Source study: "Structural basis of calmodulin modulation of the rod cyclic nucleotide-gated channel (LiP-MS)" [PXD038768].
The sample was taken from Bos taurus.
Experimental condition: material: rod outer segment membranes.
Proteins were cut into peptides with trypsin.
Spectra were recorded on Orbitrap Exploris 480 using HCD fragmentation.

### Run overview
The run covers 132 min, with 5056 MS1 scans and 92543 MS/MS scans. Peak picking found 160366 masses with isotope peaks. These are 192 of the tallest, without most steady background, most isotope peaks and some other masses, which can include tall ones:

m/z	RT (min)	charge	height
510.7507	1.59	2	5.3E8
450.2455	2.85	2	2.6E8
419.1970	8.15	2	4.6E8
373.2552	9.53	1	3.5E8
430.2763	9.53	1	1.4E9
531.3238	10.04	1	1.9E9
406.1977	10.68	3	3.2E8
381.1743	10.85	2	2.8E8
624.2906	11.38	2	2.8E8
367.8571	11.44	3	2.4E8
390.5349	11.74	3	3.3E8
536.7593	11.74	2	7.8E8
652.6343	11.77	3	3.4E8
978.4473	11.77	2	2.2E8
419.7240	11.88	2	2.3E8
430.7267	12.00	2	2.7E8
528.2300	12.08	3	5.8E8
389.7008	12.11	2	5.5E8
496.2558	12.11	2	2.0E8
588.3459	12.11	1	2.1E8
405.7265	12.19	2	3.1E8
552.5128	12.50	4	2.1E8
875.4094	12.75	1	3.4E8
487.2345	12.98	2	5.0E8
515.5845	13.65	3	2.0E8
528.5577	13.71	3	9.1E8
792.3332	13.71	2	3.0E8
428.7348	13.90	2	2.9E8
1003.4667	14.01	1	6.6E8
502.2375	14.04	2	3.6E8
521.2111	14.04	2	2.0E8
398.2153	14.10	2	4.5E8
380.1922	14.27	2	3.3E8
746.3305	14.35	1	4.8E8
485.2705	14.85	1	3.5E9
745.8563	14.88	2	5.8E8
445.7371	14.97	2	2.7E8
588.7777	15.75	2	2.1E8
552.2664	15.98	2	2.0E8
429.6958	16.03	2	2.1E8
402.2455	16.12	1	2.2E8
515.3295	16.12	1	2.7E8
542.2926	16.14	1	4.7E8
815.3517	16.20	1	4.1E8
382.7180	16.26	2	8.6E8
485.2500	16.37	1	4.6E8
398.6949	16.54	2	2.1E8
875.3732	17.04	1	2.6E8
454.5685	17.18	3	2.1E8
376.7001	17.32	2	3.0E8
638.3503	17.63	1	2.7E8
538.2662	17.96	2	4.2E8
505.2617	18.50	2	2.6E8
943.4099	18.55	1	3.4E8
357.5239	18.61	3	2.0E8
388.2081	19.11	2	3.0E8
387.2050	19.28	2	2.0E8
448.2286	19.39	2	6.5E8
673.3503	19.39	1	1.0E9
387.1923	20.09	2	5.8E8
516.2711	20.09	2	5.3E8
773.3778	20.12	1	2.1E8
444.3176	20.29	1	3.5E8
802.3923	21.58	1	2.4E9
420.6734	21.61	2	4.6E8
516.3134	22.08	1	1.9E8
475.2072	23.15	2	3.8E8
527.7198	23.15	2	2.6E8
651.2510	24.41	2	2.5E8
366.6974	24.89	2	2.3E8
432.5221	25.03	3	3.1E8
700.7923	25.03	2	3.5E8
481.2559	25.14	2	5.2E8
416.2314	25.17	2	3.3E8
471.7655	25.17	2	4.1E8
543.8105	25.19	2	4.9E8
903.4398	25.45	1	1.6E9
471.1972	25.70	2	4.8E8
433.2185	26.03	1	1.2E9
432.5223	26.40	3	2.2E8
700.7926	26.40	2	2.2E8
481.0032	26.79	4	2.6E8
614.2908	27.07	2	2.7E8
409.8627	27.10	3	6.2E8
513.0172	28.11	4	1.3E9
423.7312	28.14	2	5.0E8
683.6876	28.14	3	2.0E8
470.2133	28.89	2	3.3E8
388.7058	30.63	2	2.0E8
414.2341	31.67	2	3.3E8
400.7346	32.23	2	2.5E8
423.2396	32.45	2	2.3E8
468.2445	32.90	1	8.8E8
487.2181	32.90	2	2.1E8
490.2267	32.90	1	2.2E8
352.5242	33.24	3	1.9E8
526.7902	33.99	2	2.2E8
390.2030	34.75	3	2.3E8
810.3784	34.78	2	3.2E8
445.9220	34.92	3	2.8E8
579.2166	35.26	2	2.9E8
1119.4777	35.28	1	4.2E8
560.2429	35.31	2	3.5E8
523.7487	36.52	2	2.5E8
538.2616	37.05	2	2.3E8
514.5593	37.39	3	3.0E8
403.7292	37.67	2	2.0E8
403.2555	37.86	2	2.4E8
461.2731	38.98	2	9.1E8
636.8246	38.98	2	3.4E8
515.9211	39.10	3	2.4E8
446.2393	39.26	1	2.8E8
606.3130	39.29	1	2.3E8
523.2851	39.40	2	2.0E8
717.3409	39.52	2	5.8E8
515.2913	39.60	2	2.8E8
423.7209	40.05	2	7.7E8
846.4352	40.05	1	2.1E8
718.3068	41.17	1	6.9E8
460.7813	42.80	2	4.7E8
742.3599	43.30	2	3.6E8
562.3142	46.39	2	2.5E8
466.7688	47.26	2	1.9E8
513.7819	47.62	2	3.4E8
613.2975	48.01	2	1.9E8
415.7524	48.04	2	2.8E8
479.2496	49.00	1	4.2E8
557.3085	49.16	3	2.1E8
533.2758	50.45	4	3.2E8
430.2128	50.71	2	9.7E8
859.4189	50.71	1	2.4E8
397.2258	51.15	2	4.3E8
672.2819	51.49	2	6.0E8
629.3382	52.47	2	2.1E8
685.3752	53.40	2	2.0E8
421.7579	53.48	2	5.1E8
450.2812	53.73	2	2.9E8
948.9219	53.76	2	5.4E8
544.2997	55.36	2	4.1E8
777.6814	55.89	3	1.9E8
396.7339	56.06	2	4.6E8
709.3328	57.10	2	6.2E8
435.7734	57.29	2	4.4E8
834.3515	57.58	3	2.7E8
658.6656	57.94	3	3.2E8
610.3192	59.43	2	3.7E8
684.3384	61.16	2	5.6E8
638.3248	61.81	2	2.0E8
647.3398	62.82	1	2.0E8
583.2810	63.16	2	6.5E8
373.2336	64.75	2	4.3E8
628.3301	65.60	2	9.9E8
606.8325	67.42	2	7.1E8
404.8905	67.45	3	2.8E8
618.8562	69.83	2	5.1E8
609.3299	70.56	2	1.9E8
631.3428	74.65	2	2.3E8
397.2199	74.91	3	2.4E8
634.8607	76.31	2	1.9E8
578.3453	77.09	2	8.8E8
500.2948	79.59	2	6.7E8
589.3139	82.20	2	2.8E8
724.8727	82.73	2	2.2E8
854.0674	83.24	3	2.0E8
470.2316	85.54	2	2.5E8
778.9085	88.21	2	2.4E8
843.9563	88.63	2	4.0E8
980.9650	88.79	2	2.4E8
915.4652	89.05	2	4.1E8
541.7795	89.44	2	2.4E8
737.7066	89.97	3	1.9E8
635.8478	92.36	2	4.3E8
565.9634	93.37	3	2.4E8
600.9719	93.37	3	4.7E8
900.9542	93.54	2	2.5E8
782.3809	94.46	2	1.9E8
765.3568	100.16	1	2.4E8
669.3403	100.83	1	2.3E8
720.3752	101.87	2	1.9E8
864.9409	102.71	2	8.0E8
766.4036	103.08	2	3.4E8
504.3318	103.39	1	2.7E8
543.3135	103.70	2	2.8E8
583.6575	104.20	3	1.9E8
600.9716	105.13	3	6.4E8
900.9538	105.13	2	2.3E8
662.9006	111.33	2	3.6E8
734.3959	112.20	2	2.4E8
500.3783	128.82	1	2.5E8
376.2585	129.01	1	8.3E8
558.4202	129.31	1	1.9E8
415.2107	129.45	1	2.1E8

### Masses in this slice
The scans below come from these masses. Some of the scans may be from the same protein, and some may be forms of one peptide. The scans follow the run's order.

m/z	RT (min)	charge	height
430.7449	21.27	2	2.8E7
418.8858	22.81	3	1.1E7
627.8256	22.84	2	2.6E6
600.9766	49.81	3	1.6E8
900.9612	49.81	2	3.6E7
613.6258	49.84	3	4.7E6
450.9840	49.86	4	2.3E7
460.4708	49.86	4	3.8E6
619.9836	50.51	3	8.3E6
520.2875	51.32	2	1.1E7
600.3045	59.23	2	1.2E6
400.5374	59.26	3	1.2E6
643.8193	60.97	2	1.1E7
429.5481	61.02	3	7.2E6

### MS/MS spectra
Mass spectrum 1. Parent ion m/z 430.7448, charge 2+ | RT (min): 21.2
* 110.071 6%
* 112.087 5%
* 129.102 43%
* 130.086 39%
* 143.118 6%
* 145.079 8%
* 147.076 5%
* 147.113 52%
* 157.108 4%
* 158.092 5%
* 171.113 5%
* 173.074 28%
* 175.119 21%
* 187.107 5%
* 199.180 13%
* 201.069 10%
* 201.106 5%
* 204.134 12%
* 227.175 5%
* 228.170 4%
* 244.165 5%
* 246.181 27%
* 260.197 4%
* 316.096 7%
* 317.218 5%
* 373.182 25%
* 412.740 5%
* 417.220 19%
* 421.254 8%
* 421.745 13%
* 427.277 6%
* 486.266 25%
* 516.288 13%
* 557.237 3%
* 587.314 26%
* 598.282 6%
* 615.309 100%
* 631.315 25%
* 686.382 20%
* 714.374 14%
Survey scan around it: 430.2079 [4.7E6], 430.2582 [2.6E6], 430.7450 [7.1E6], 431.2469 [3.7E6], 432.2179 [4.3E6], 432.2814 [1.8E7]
Peak annotations: 112.087 (imm R-NH3) | 129.102 (y1-H2O) | 130.086 (y1-NH3) | 147.113 (y1) | 228.170 (y2-H2O) | 246.181 (y2) | 373.182 (b3) | 486.266 (b4) | 587.314 (a5) | 598.282 (b5-NH3) | 615.309 (b5) | 686.382 (a6) | 714.374 (b6)
Rank 1: RTDLEVK (fairly confident, 95%)
Source protein: Basigin (BSG, F6RFP6)

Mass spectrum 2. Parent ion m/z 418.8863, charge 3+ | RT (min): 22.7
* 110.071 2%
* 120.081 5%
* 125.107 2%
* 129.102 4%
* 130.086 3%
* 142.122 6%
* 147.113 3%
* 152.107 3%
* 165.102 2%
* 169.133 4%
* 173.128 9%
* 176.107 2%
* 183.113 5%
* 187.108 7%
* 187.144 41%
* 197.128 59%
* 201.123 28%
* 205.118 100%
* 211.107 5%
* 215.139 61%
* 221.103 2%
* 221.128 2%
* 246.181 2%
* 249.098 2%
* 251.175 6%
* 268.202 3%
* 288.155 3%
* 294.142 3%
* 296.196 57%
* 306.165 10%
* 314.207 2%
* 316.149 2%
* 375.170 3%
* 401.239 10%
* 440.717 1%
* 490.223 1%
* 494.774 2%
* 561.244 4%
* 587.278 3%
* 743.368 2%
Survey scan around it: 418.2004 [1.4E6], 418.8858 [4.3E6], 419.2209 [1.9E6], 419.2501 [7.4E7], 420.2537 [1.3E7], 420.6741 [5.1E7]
Peak annotations: 110.071 (imm H) | 129.102 (y1-H2O) | 130.086 (y1-NH3) | 147.113 (y1) | 246.181 (y2) | 249.098 (b2-H2O) | 375.170 (b7-H2O++) | 440.717 (b8++) | 494.774 (y9++)
Rank 1: EHAGRTDLEVK (leaning, 75%); or none of these (doubtful, 25%)
Source protein: Basigin (BSG, F6RFP6), if the peptide is right

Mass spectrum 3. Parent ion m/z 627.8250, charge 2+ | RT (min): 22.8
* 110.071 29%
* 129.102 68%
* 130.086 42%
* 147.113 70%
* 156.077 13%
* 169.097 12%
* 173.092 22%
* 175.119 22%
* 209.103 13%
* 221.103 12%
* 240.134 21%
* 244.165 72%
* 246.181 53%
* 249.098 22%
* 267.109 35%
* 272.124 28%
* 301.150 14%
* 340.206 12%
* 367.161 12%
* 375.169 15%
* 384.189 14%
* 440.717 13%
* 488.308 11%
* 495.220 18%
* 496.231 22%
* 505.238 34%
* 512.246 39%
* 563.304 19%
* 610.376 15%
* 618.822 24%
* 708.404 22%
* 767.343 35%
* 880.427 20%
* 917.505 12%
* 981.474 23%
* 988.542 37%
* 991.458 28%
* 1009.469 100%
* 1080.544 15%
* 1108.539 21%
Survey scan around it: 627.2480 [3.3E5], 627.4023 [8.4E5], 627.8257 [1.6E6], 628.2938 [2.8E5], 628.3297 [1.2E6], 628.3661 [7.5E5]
Compared with scan 1, the neutral mass is about 394.16 Da heavier. Shared peaks include that scan's y1 and y2. Shifted by that mass: that scan's b3 to 767.343 (b7 here), b4 to 880.427 (b8 here), b5 to 1009.469 (b9 here), b6 to 1108.539 (b10 here).
Peak annotations: 110.071 (imm H) | 129.102 (y1-H2O) | 130.086 (y1-NH3) | 147.113 (y1) | 209.103 (internal HA) | 246.181 (y2) | 249.098 (b2-H2O) | 267.109 (b2) | 375.169 (b7-H2O++) | 440.717 (b8++) | 488.308 (y4) | 496.231 (b9-H2O++) | 505.238 (b9++) | 563.304 (y10++) | 618.822 (parent-H2O++) | 767.343 (b7) | 880.427 (b8) | 917.505 (y8) | 981.474 (a9) | 988.542 (y9) | 991.458 (b9-H2O) | 1009.469 (b9) | 1080.544 (a10) | 1108.539 (b10)
Rank 1: EHAGRTDLEVK (confident, 99%)
Source protein: Basigin (BSG, F6RFP6)

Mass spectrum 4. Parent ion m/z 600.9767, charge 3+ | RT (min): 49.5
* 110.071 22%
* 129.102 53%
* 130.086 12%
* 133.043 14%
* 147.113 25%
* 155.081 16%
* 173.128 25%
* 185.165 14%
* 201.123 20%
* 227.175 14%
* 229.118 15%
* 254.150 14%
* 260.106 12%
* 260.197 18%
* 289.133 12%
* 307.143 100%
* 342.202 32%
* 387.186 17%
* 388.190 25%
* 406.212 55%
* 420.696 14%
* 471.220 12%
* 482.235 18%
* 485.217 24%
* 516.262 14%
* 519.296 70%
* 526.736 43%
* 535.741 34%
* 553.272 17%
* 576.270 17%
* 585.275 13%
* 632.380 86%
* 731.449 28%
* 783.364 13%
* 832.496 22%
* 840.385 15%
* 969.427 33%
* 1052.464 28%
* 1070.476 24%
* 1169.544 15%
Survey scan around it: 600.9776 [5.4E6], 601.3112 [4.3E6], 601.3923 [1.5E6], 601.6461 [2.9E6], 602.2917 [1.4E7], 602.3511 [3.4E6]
Peak annotations: 110.071 (imm H) | 129.102 (y1-H2O) | 130.086 (y1-NH3) | 133.043 (imm C(cam)) | 147.113 (y1) | 173.128 (internal TV-CO) | 201.123 (internal TV) | 227.175 (internal IL) | 260.106 (internal VC(cam)) | 289.133 (y2-H2O) | 307.143 (y2) | 387.186 (internal GETV) | 406.212 (y3) | 420.696 (b8++) | 482.235 (b4) | 485.217 (b9++) | 519.296 (y4) | 526.736 (b10-H2O++) | 535.741 (b10++) | 553.272 (b5) | 576.270 (b11-H2O++) | 585.275 (b11++) | 632.380 (y5) | 731.449 (y6) | 783.364 (b7) | 832.496 (y7) | 840.385 (b8) | 969.427 (b9) | 1052.464 (b10-H2O) | 1070.476 (b10) | 1169.544 (b11)
Rank 1: KSEHATEGETVILVC(cam)K (confident, 99%)
Source protein: Basigin (BSG, F6RFP6)

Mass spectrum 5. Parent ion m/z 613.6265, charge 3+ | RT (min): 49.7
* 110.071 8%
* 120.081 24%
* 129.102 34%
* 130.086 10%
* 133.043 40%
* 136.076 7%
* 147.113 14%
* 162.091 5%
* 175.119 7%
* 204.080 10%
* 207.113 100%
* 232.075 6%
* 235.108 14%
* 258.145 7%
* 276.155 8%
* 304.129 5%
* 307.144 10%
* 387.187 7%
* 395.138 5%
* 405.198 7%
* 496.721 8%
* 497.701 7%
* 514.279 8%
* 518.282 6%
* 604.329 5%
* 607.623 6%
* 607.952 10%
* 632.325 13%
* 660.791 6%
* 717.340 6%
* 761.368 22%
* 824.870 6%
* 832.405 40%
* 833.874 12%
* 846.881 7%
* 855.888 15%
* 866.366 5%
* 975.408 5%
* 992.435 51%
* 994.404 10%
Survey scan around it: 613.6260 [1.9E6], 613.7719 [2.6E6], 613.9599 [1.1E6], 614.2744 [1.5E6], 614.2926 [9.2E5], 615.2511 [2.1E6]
Peak annotations: 110.071 (imm H) | 129.102 (y1-H2O) | 130.086 (y1-NH3) | 133.043 (imm C(cam)) | 147.113 (y1) | 307.144 (y2) | 607.623 (parent-H2O+++) | 607.952 (parent-NH3+++) | 660.791 (b12++) | 717.340 (b13++) | 846.881 (b15++) | 855.888 (y15++)
Rank 1: KSEHATEGETVILVC(cam)K and a calcium ion in place of two protons (+37.947 Da), position not fixed by the fragments (tentative, 40%); or none of these (tentative, 60%)
Source protein: Basigin (BSG, F6RFP6), if the peptide is right

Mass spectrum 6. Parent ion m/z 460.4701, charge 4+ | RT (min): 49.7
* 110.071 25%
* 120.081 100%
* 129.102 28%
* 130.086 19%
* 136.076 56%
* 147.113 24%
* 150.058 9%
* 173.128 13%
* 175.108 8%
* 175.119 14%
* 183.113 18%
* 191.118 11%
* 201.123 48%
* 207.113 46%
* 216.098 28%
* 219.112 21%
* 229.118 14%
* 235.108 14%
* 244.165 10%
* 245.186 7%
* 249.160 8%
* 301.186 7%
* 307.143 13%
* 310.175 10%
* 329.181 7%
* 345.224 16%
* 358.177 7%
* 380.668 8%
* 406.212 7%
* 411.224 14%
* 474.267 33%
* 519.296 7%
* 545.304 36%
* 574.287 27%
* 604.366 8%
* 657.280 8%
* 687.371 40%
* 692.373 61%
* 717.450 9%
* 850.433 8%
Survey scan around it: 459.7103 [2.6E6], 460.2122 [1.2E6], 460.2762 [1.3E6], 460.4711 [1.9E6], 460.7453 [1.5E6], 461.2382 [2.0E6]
Peak annotations: 110.071 (imm H) | 129.102 (y1-H2O) | 130.086 (y1-NH3) | 147.113 (y1) | 307.143 (y2) | 406.212 (y3) | 519.296 (y4)
Rank 1: KSEHATEGETVILVC(cam)K with a calcium ion in place of two protons (+37.947 Da); the site is not settled (tentative, 40%); or none of these (tentative, 60%)
Source protein: Basigin (BSG, F6RFP6), if the peptide is right

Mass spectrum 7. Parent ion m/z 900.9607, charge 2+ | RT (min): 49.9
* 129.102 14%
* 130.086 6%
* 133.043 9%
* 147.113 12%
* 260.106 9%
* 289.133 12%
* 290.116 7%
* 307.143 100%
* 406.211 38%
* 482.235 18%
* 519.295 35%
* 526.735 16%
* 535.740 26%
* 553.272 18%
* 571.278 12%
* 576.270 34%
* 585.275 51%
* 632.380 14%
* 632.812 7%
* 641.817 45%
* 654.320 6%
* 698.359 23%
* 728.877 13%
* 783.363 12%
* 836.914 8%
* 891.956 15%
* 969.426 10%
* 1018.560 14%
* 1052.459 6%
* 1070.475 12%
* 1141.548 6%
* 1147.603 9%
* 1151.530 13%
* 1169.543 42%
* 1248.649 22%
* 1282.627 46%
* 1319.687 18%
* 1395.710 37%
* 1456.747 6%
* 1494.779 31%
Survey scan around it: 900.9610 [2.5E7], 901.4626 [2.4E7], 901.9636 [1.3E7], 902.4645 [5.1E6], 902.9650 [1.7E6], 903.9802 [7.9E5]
Same neutral mass as scan 4, at another charge and at about the same time. Recurring here: that scan's b10++, b11, b11++, y1, y2, y3, y4 and y5.
Peak annotations: 129.102 (y1-H2O) | 130.086 (y1-NH3) | 133.043 (imm C(cam)) | 147.113 (y1) | 260.106 (internal VC(cam)) | 289.133 (y2-H2O) | 290.116 (y2-NH3) | 307.143 (y2) | 406.211 (y3) | 482.235 (b4) | 519.295 (y4) | 526.735 (b10-H2O++) | 535.740 (b10++) | 553.272 (b5) | 576.270 (b11-H2O++) | 585.275 (b11++) | 632.380 (y5) | 632.812 (b12-H2O++) | 641.817 (b12++) | 654.320 (b6) | 698.359 (b13++) | 728.877 (y13++) | 783.363 (b7) | 836.914 (y15++) | 891.956 (parent-H2O++) | 969.426 (b9) | 1018.560 (y9) | 1052.459 (b10-H2O) | 1070.475 (b10) | 1141.548 (a11) | 1147.603 (y10) | 1151.530 (b11-H2O) | 1169.543 (b11) | 1248.649 (y11) | 1282.627 (b12) | 1319.687 (y12) | 1395.710 (b13) | 1456.747 (y13) | 1494.779 (b14)
Rank 1: KSEHATEGETVILVC(cam)K (confident, 99%)
Source protein: Basigin (BSG, F6RFP6)

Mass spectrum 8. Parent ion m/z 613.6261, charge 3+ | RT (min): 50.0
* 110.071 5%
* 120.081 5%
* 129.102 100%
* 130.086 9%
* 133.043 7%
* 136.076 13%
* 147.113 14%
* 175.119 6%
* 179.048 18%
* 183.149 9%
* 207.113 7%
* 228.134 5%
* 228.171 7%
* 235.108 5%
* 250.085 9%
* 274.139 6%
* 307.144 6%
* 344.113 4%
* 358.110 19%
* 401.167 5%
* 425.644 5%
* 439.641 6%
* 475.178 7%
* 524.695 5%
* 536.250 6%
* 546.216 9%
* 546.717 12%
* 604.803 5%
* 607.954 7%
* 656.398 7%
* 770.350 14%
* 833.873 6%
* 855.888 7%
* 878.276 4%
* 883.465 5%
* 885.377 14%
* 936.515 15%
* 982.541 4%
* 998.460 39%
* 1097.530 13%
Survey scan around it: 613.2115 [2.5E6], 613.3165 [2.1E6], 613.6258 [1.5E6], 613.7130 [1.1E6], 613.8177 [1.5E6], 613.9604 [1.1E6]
Peak annotations: 110.071 (imm H) | 129.102 (y1-H2O) | 130.086 (y1-NH3) | 133.043 (imm C(cam)) | 147.113 (y1) | 307.144 (y2) | 536.250 (b5-NH3) | 607.954 (parent-NH3+++) | 855.888 (y15++)
Rank 1: KSEHATEGETVILVC(cam)K plus a calcium ion in place of two protons (+37.947 Da), site not determined (tentative, 40%); or none of these (tentative, 60%)
Source protein: Basigin (BSG, F6RFP6), if the peptide is right

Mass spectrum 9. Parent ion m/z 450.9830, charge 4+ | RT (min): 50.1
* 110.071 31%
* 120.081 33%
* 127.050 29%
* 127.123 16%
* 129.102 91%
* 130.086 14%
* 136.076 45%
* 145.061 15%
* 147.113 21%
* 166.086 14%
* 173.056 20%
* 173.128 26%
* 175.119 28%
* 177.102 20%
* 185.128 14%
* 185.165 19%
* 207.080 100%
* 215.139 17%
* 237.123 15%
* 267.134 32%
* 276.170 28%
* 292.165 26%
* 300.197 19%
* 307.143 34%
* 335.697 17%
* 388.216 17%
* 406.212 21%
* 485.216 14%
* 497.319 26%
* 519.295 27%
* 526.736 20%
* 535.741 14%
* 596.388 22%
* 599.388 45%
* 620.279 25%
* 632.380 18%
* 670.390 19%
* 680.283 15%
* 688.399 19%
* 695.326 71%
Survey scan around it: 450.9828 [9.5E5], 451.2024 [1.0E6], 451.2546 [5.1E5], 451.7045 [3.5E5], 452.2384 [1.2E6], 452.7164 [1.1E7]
The same neutral mass as scan 7, in a different charge state and at about the same time. Recurring here: that scan's b10++, y1, y2, y3, y4 and y5.
Peak annotations: 110.071 (imm H) | 129.102 (y1-H2O) | 130.086 (y1-NH3) | 147.113 (y1) | 307.143 (y2) | 406.212 (y3) | 485.216 (b9++) | 519.295 (y4) | 526.736 (b10-H2O++) | 535.741 (b10++) | 632.380 (y5)
Rank 1: KSEHATEGETVILVC(cam)K (fairly confident, 90%)
Source protein: Basigin (BSG, F6RFP6)

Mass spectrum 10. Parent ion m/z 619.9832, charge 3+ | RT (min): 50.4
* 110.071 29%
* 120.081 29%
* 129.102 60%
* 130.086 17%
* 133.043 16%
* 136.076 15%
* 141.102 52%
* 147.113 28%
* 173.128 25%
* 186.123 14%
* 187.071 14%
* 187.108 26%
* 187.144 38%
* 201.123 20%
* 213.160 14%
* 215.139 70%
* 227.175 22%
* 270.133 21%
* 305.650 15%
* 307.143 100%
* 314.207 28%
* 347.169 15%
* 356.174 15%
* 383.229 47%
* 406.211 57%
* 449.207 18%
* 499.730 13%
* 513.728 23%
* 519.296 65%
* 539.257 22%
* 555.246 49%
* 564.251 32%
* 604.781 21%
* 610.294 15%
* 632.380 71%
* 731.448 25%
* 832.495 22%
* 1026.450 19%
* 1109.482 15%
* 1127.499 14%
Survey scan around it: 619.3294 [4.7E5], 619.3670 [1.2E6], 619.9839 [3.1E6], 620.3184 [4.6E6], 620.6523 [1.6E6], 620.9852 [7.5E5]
Against scan 4, this peptide measures about 57.02 Da heavier. Recurring here: that scan's y1, y2, y3, y4, y5, y6 and y7. Shifted by that mass, divided by the ion's charge: scan 4's b4 to 539.257, b5 to 610.294, b8++ to 449.207, b9 to 1026.450, b9++ to 513.728.
Peak annotations: 110.071 (imm H) | 129.102 (y1-H2O) | 130.086 (y1-NH3) | 133.043 (imm C(cam)) | 147.113 (y1) | 173.128 (internal TV-CO) | 186.123 (b1) | 187.071 (internal EG) | 201.123 (internal TV) | 213.160 (internal VI) | 227.175 (internal IL) | 270.133 (b4++) | 305.650 (b5++) | 307.143 (y2) | 314.207 (internal TVI) | 347.169 (b6-H2O++) | 356.174 (b6++) | 406.211 (y3) | 449.207 (b8++) | 513.728 (b9++) | 519.296 (y4) | 539.257 (b4) | 555.246 (b10-H2O++) | 564.251 (b10++) | 604.781 (b11-H2O++) | 610.294 (b5) | 632.380 (y5) | 731.448 (y6) | 832.495 (y7) | 1026.450 (b9) | 1109.482 (b10-H2O) | 1127.499 (b10)
Rank 1: (cam)-KSEHATEGETVILVC(cam)K (leaning, 65%); or KSEH(cam)ATEGETVILVC(cam)K (doubtful, 5%); or none of these (doubtful, 30%)
Source protein: Basigin (BSG, F6RFP6), if the peptide is right

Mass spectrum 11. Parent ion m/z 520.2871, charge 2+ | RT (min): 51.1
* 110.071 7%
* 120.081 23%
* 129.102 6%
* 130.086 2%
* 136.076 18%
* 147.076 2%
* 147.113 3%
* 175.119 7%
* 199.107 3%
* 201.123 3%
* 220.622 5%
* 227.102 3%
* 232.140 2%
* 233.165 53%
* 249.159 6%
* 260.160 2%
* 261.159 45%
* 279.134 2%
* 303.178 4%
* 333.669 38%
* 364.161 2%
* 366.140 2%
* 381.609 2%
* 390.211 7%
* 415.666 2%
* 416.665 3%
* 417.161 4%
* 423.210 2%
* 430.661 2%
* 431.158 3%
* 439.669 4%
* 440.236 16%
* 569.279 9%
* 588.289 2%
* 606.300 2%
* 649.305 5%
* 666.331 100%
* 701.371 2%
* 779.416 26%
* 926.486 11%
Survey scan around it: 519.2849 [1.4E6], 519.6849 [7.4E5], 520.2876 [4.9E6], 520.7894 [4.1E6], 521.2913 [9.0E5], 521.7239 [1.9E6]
Peak annotations: 110.071 (imm H) | 120.081 (imm F) | 175.119 (y1) | 199.107 (internal PE-CO) | 220.622 (y4++) | 227.102 (internal PE) | 232.140 (y2) | 233.165 (a2) | 261.159 (b2) | 303.178 (y3) | 333.669 (y6++) | 364.161 (internal PEH) | 390.211 (y7++) | 423.210 (y4-NH3) | 440.236 (y4) | 569.279 (y5) | 649.305 (y6-NH3) | 666.331 (y6) | 779.416 (y7) | 926.486 (y8)
Rank 1: IFLPEHAGR (confident, 99%)
Source protein: Basigin (BSG, F6RFP6)

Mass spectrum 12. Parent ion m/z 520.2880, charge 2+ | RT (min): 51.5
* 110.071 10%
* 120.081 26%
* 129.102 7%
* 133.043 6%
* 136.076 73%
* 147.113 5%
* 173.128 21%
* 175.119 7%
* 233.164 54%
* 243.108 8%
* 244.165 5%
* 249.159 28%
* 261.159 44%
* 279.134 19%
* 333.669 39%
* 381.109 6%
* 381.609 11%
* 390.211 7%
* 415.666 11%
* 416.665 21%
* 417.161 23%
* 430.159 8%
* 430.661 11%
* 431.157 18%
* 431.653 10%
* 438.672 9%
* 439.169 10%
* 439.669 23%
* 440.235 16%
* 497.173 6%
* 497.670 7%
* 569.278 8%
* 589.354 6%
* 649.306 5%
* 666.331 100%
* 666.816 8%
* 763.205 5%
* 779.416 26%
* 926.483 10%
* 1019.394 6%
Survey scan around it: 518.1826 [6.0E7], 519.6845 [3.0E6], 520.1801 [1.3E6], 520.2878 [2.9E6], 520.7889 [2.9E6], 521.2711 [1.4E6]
Same precursor as scan 11 and at about the same time. Recurring here: scan 11's y1, y4, y5, y6, y6++, y7, y7++ and y8.
Peak annotations: 110.071 (imm H) | 120.081 (imm F) | 175.119 (y1) | 233.164 (a2) | 261.159 (b2) | 333.669 (y6++) | 390.211 (y7++) | 440.235 (y4) | 569.278 (y5) | 649.306 (y6-NH3) | 666.331 (y6) | 779.416 (y7) | 926.483 (y8)
Rank 1: IFLPEHAGR (confident, 99%)
Source protein: Basigin (BSG, F6RFP6)

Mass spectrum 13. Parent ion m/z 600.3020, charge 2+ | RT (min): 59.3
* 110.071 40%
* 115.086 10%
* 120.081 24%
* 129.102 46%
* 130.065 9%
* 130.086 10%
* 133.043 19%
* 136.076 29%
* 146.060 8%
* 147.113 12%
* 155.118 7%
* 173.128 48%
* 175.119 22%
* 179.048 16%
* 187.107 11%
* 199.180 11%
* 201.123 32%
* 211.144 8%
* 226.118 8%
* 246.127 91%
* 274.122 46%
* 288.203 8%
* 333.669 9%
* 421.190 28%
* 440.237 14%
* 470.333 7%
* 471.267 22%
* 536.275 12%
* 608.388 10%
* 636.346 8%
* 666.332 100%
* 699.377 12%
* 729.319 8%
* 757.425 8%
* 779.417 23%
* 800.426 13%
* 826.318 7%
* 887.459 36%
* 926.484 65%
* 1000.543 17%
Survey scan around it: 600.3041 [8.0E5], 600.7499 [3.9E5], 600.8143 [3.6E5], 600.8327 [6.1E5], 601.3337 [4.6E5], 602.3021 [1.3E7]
Relative to scan 12, the neutral mass is about 160.03 Da heavier. Shared peaks include scan 12's y1, y4, y6, y6++, y7 and y8. Moved by the same mass: scan 12's b2 to 421.190 (b3 here).
Peak annotations: 110.071 (imm H) | 120.081 (imm F) | 133.043 (a1) | 175.119 (y1) | 211.144 (internal LP) | 246.127 (a2) | 274.122 (b2) | 333.669 (y6++) | 421.190 (b3) | 440.237 (y4) | 666.332 (y6) | 779.417 (y7) | 926.484 (y8)
Rank 1: C(cam)IFLPEHAGR (confident, 99%)
Source protein: Basigin (BSG, F6RFP6)

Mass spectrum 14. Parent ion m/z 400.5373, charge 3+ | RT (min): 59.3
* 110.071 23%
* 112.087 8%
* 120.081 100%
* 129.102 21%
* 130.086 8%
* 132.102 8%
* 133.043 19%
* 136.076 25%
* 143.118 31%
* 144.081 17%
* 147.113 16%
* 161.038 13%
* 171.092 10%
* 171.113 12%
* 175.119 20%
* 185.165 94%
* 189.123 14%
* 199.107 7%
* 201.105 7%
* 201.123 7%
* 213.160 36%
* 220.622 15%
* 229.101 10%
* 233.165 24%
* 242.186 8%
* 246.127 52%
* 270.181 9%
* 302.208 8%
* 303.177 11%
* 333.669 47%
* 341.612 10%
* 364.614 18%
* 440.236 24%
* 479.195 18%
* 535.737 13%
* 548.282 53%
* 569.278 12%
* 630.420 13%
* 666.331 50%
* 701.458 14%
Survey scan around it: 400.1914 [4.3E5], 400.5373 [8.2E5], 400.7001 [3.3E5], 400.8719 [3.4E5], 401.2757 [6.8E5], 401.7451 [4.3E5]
Same neutral mass as scan 13, in a different charge state and at about the same time. The peaks in common include that scan's y1, y4, y6 and y6++.
Peak annotations: 110.071 (imm H) | 112.087 (imm R-NH3) | 120.081 (imm F) | 133.043 (a1) | 175.119 (y1) | 220.622 (y4++) | 246.127 (a2) | 303.177 (y3) | 333.669 (y6++) | 440.236 (y4) | 569.278 (y5) | 666.331 (y6)
Rank 1: C(cam)IFLPEHAGR (confident, 99%)
Source protein: Basigin (BSG, F6RFP6)

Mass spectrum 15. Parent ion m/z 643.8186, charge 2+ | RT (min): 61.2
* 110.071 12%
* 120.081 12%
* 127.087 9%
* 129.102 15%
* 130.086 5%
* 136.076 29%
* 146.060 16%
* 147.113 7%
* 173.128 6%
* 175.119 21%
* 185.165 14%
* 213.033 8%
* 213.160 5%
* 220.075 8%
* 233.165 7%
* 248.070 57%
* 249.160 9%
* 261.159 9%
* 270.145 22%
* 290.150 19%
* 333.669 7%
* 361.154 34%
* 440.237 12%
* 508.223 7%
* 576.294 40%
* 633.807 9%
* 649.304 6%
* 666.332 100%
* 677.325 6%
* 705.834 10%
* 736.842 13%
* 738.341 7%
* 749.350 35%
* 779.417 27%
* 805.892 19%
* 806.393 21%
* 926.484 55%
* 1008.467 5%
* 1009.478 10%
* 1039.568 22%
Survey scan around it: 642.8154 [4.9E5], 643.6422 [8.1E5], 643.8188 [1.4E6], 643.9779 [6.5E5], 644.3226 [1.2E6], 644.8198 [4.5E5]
Compared with scan 14, the neutral mass is about 87.03 Da heavier. Recurring here: that scan's y1, y4, y6 and y6++.
Peak annotations: 110.071 (imm H) | 120.081 (imm F) | 175.119 (y1) | 220.075 (a2) | 233.165 (internal IF-CO) | 248.070 (b2) | 261.159 (internal IF) | 333.669 (y6++) | 361.154 (b3) | 440.237 (y4) | 508.223 (b4) | 649.304 (y6-NH3) | 666.332 (y6) | 779.417 (y7) | 926.484 (y8) | 1039.568 (y9)
Rank 1: SC(cam)IFLPEHAGR (confident, 99%)
Source protein: Basigin (BSG, F6RFP6)

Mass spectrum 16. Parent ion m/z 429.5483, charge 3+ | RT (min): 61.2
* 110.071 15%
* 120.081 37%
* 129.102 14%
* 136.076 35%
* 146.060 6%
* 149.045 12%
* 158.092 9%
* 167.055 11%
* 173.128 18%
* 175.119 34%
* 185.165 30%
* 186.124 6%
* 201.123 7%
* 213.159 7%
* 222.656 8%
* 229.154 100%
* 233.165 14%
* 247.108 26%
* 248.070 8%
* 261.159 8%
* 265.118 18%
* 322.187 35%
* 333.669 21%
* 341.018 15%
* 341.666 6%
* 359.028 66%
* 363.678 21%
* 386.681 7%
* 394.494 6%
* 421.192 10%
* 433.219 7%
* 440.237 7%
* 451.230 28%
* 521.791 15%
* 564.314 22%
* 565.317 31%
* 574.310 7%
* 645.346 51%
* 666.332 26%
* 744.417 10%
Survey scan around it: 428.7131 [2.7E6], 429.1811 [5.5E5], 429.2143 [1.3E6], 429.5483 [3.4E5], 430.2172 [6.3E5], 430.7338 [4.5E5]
The same neutral mass as scan 15, at another charge and at about the same time. The peaks in common include that scan's b2, y1, y4, y6 and y6++.
Peak annotations: 110.071 (imm H) | 120.081 (imm F) | 158.092 (y1-NH3) | 175.119 (y1) | 248.070 (b2) | 333.669 (y6++) | 440.237 (y4) | 666.332 (y6)
Rank 1: SC(cam)IFLPEHAGR (leaning, 65%); or none of these (doubtful, 35%)
Source protein: Basigin (BSG, F6RFP6), if the peptide is right

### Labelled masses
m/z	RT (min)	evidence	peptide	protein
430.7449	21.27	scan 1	RTDLEVK	BSG
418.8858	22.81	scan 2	EHAGRTDLEVK (uncertain)	BSG, if the peptide is right
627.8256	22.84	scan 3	EHAGRTDLEVK	BSG
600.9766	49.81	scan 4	KSEHATEGETVILVC(cam)K	BSG
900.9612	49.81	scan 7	KSEHATEGETVILVC(cam)K	BSG
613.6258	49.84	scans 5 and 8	KSEHATEGETVILVC(cam)K with a calcium ion in place of two protons (+37.947 Da) (unlocalised) (only a guess)	BSG, if the peptide is right
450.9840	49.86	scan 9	KSEHATEGETVILVC(cam)K	BSG
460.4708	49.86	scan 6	KSEHATEGETVILVC(cam)K with a calcium ion in place of two protons (+37.947 Da) (unlocalised) (only a guess)	BSG, if the peptide is right
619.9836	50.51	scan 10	(cam)-KSEHATEGETVILVC(cam)K (uncertain)	BSG, if the peptide is right
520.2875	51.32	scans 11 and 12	IFLPEHAGR	BSG
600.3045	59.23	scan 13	C(cam)IFLPEHAGR	BSG
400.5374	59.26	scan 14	C(cam)IFLPEHAGR	BSG
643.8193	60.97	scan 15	SC(cam)IFLPEHAGR	BSG
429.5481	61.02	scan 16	SC(cam)IFLPEHAGR (uncertain)	BSG, if the peptide is right

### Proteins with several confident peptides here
- Scans 1, 3, 4, 7, 9, 11, 12, 13, 14 and 15: 6 peptides of Basigin (BSG, F6RFP6). These scans cover residues 135-151 and 161-176 of its 320 residues. Scans 2, 5, 6, 8, 10 and 16 may belong here too.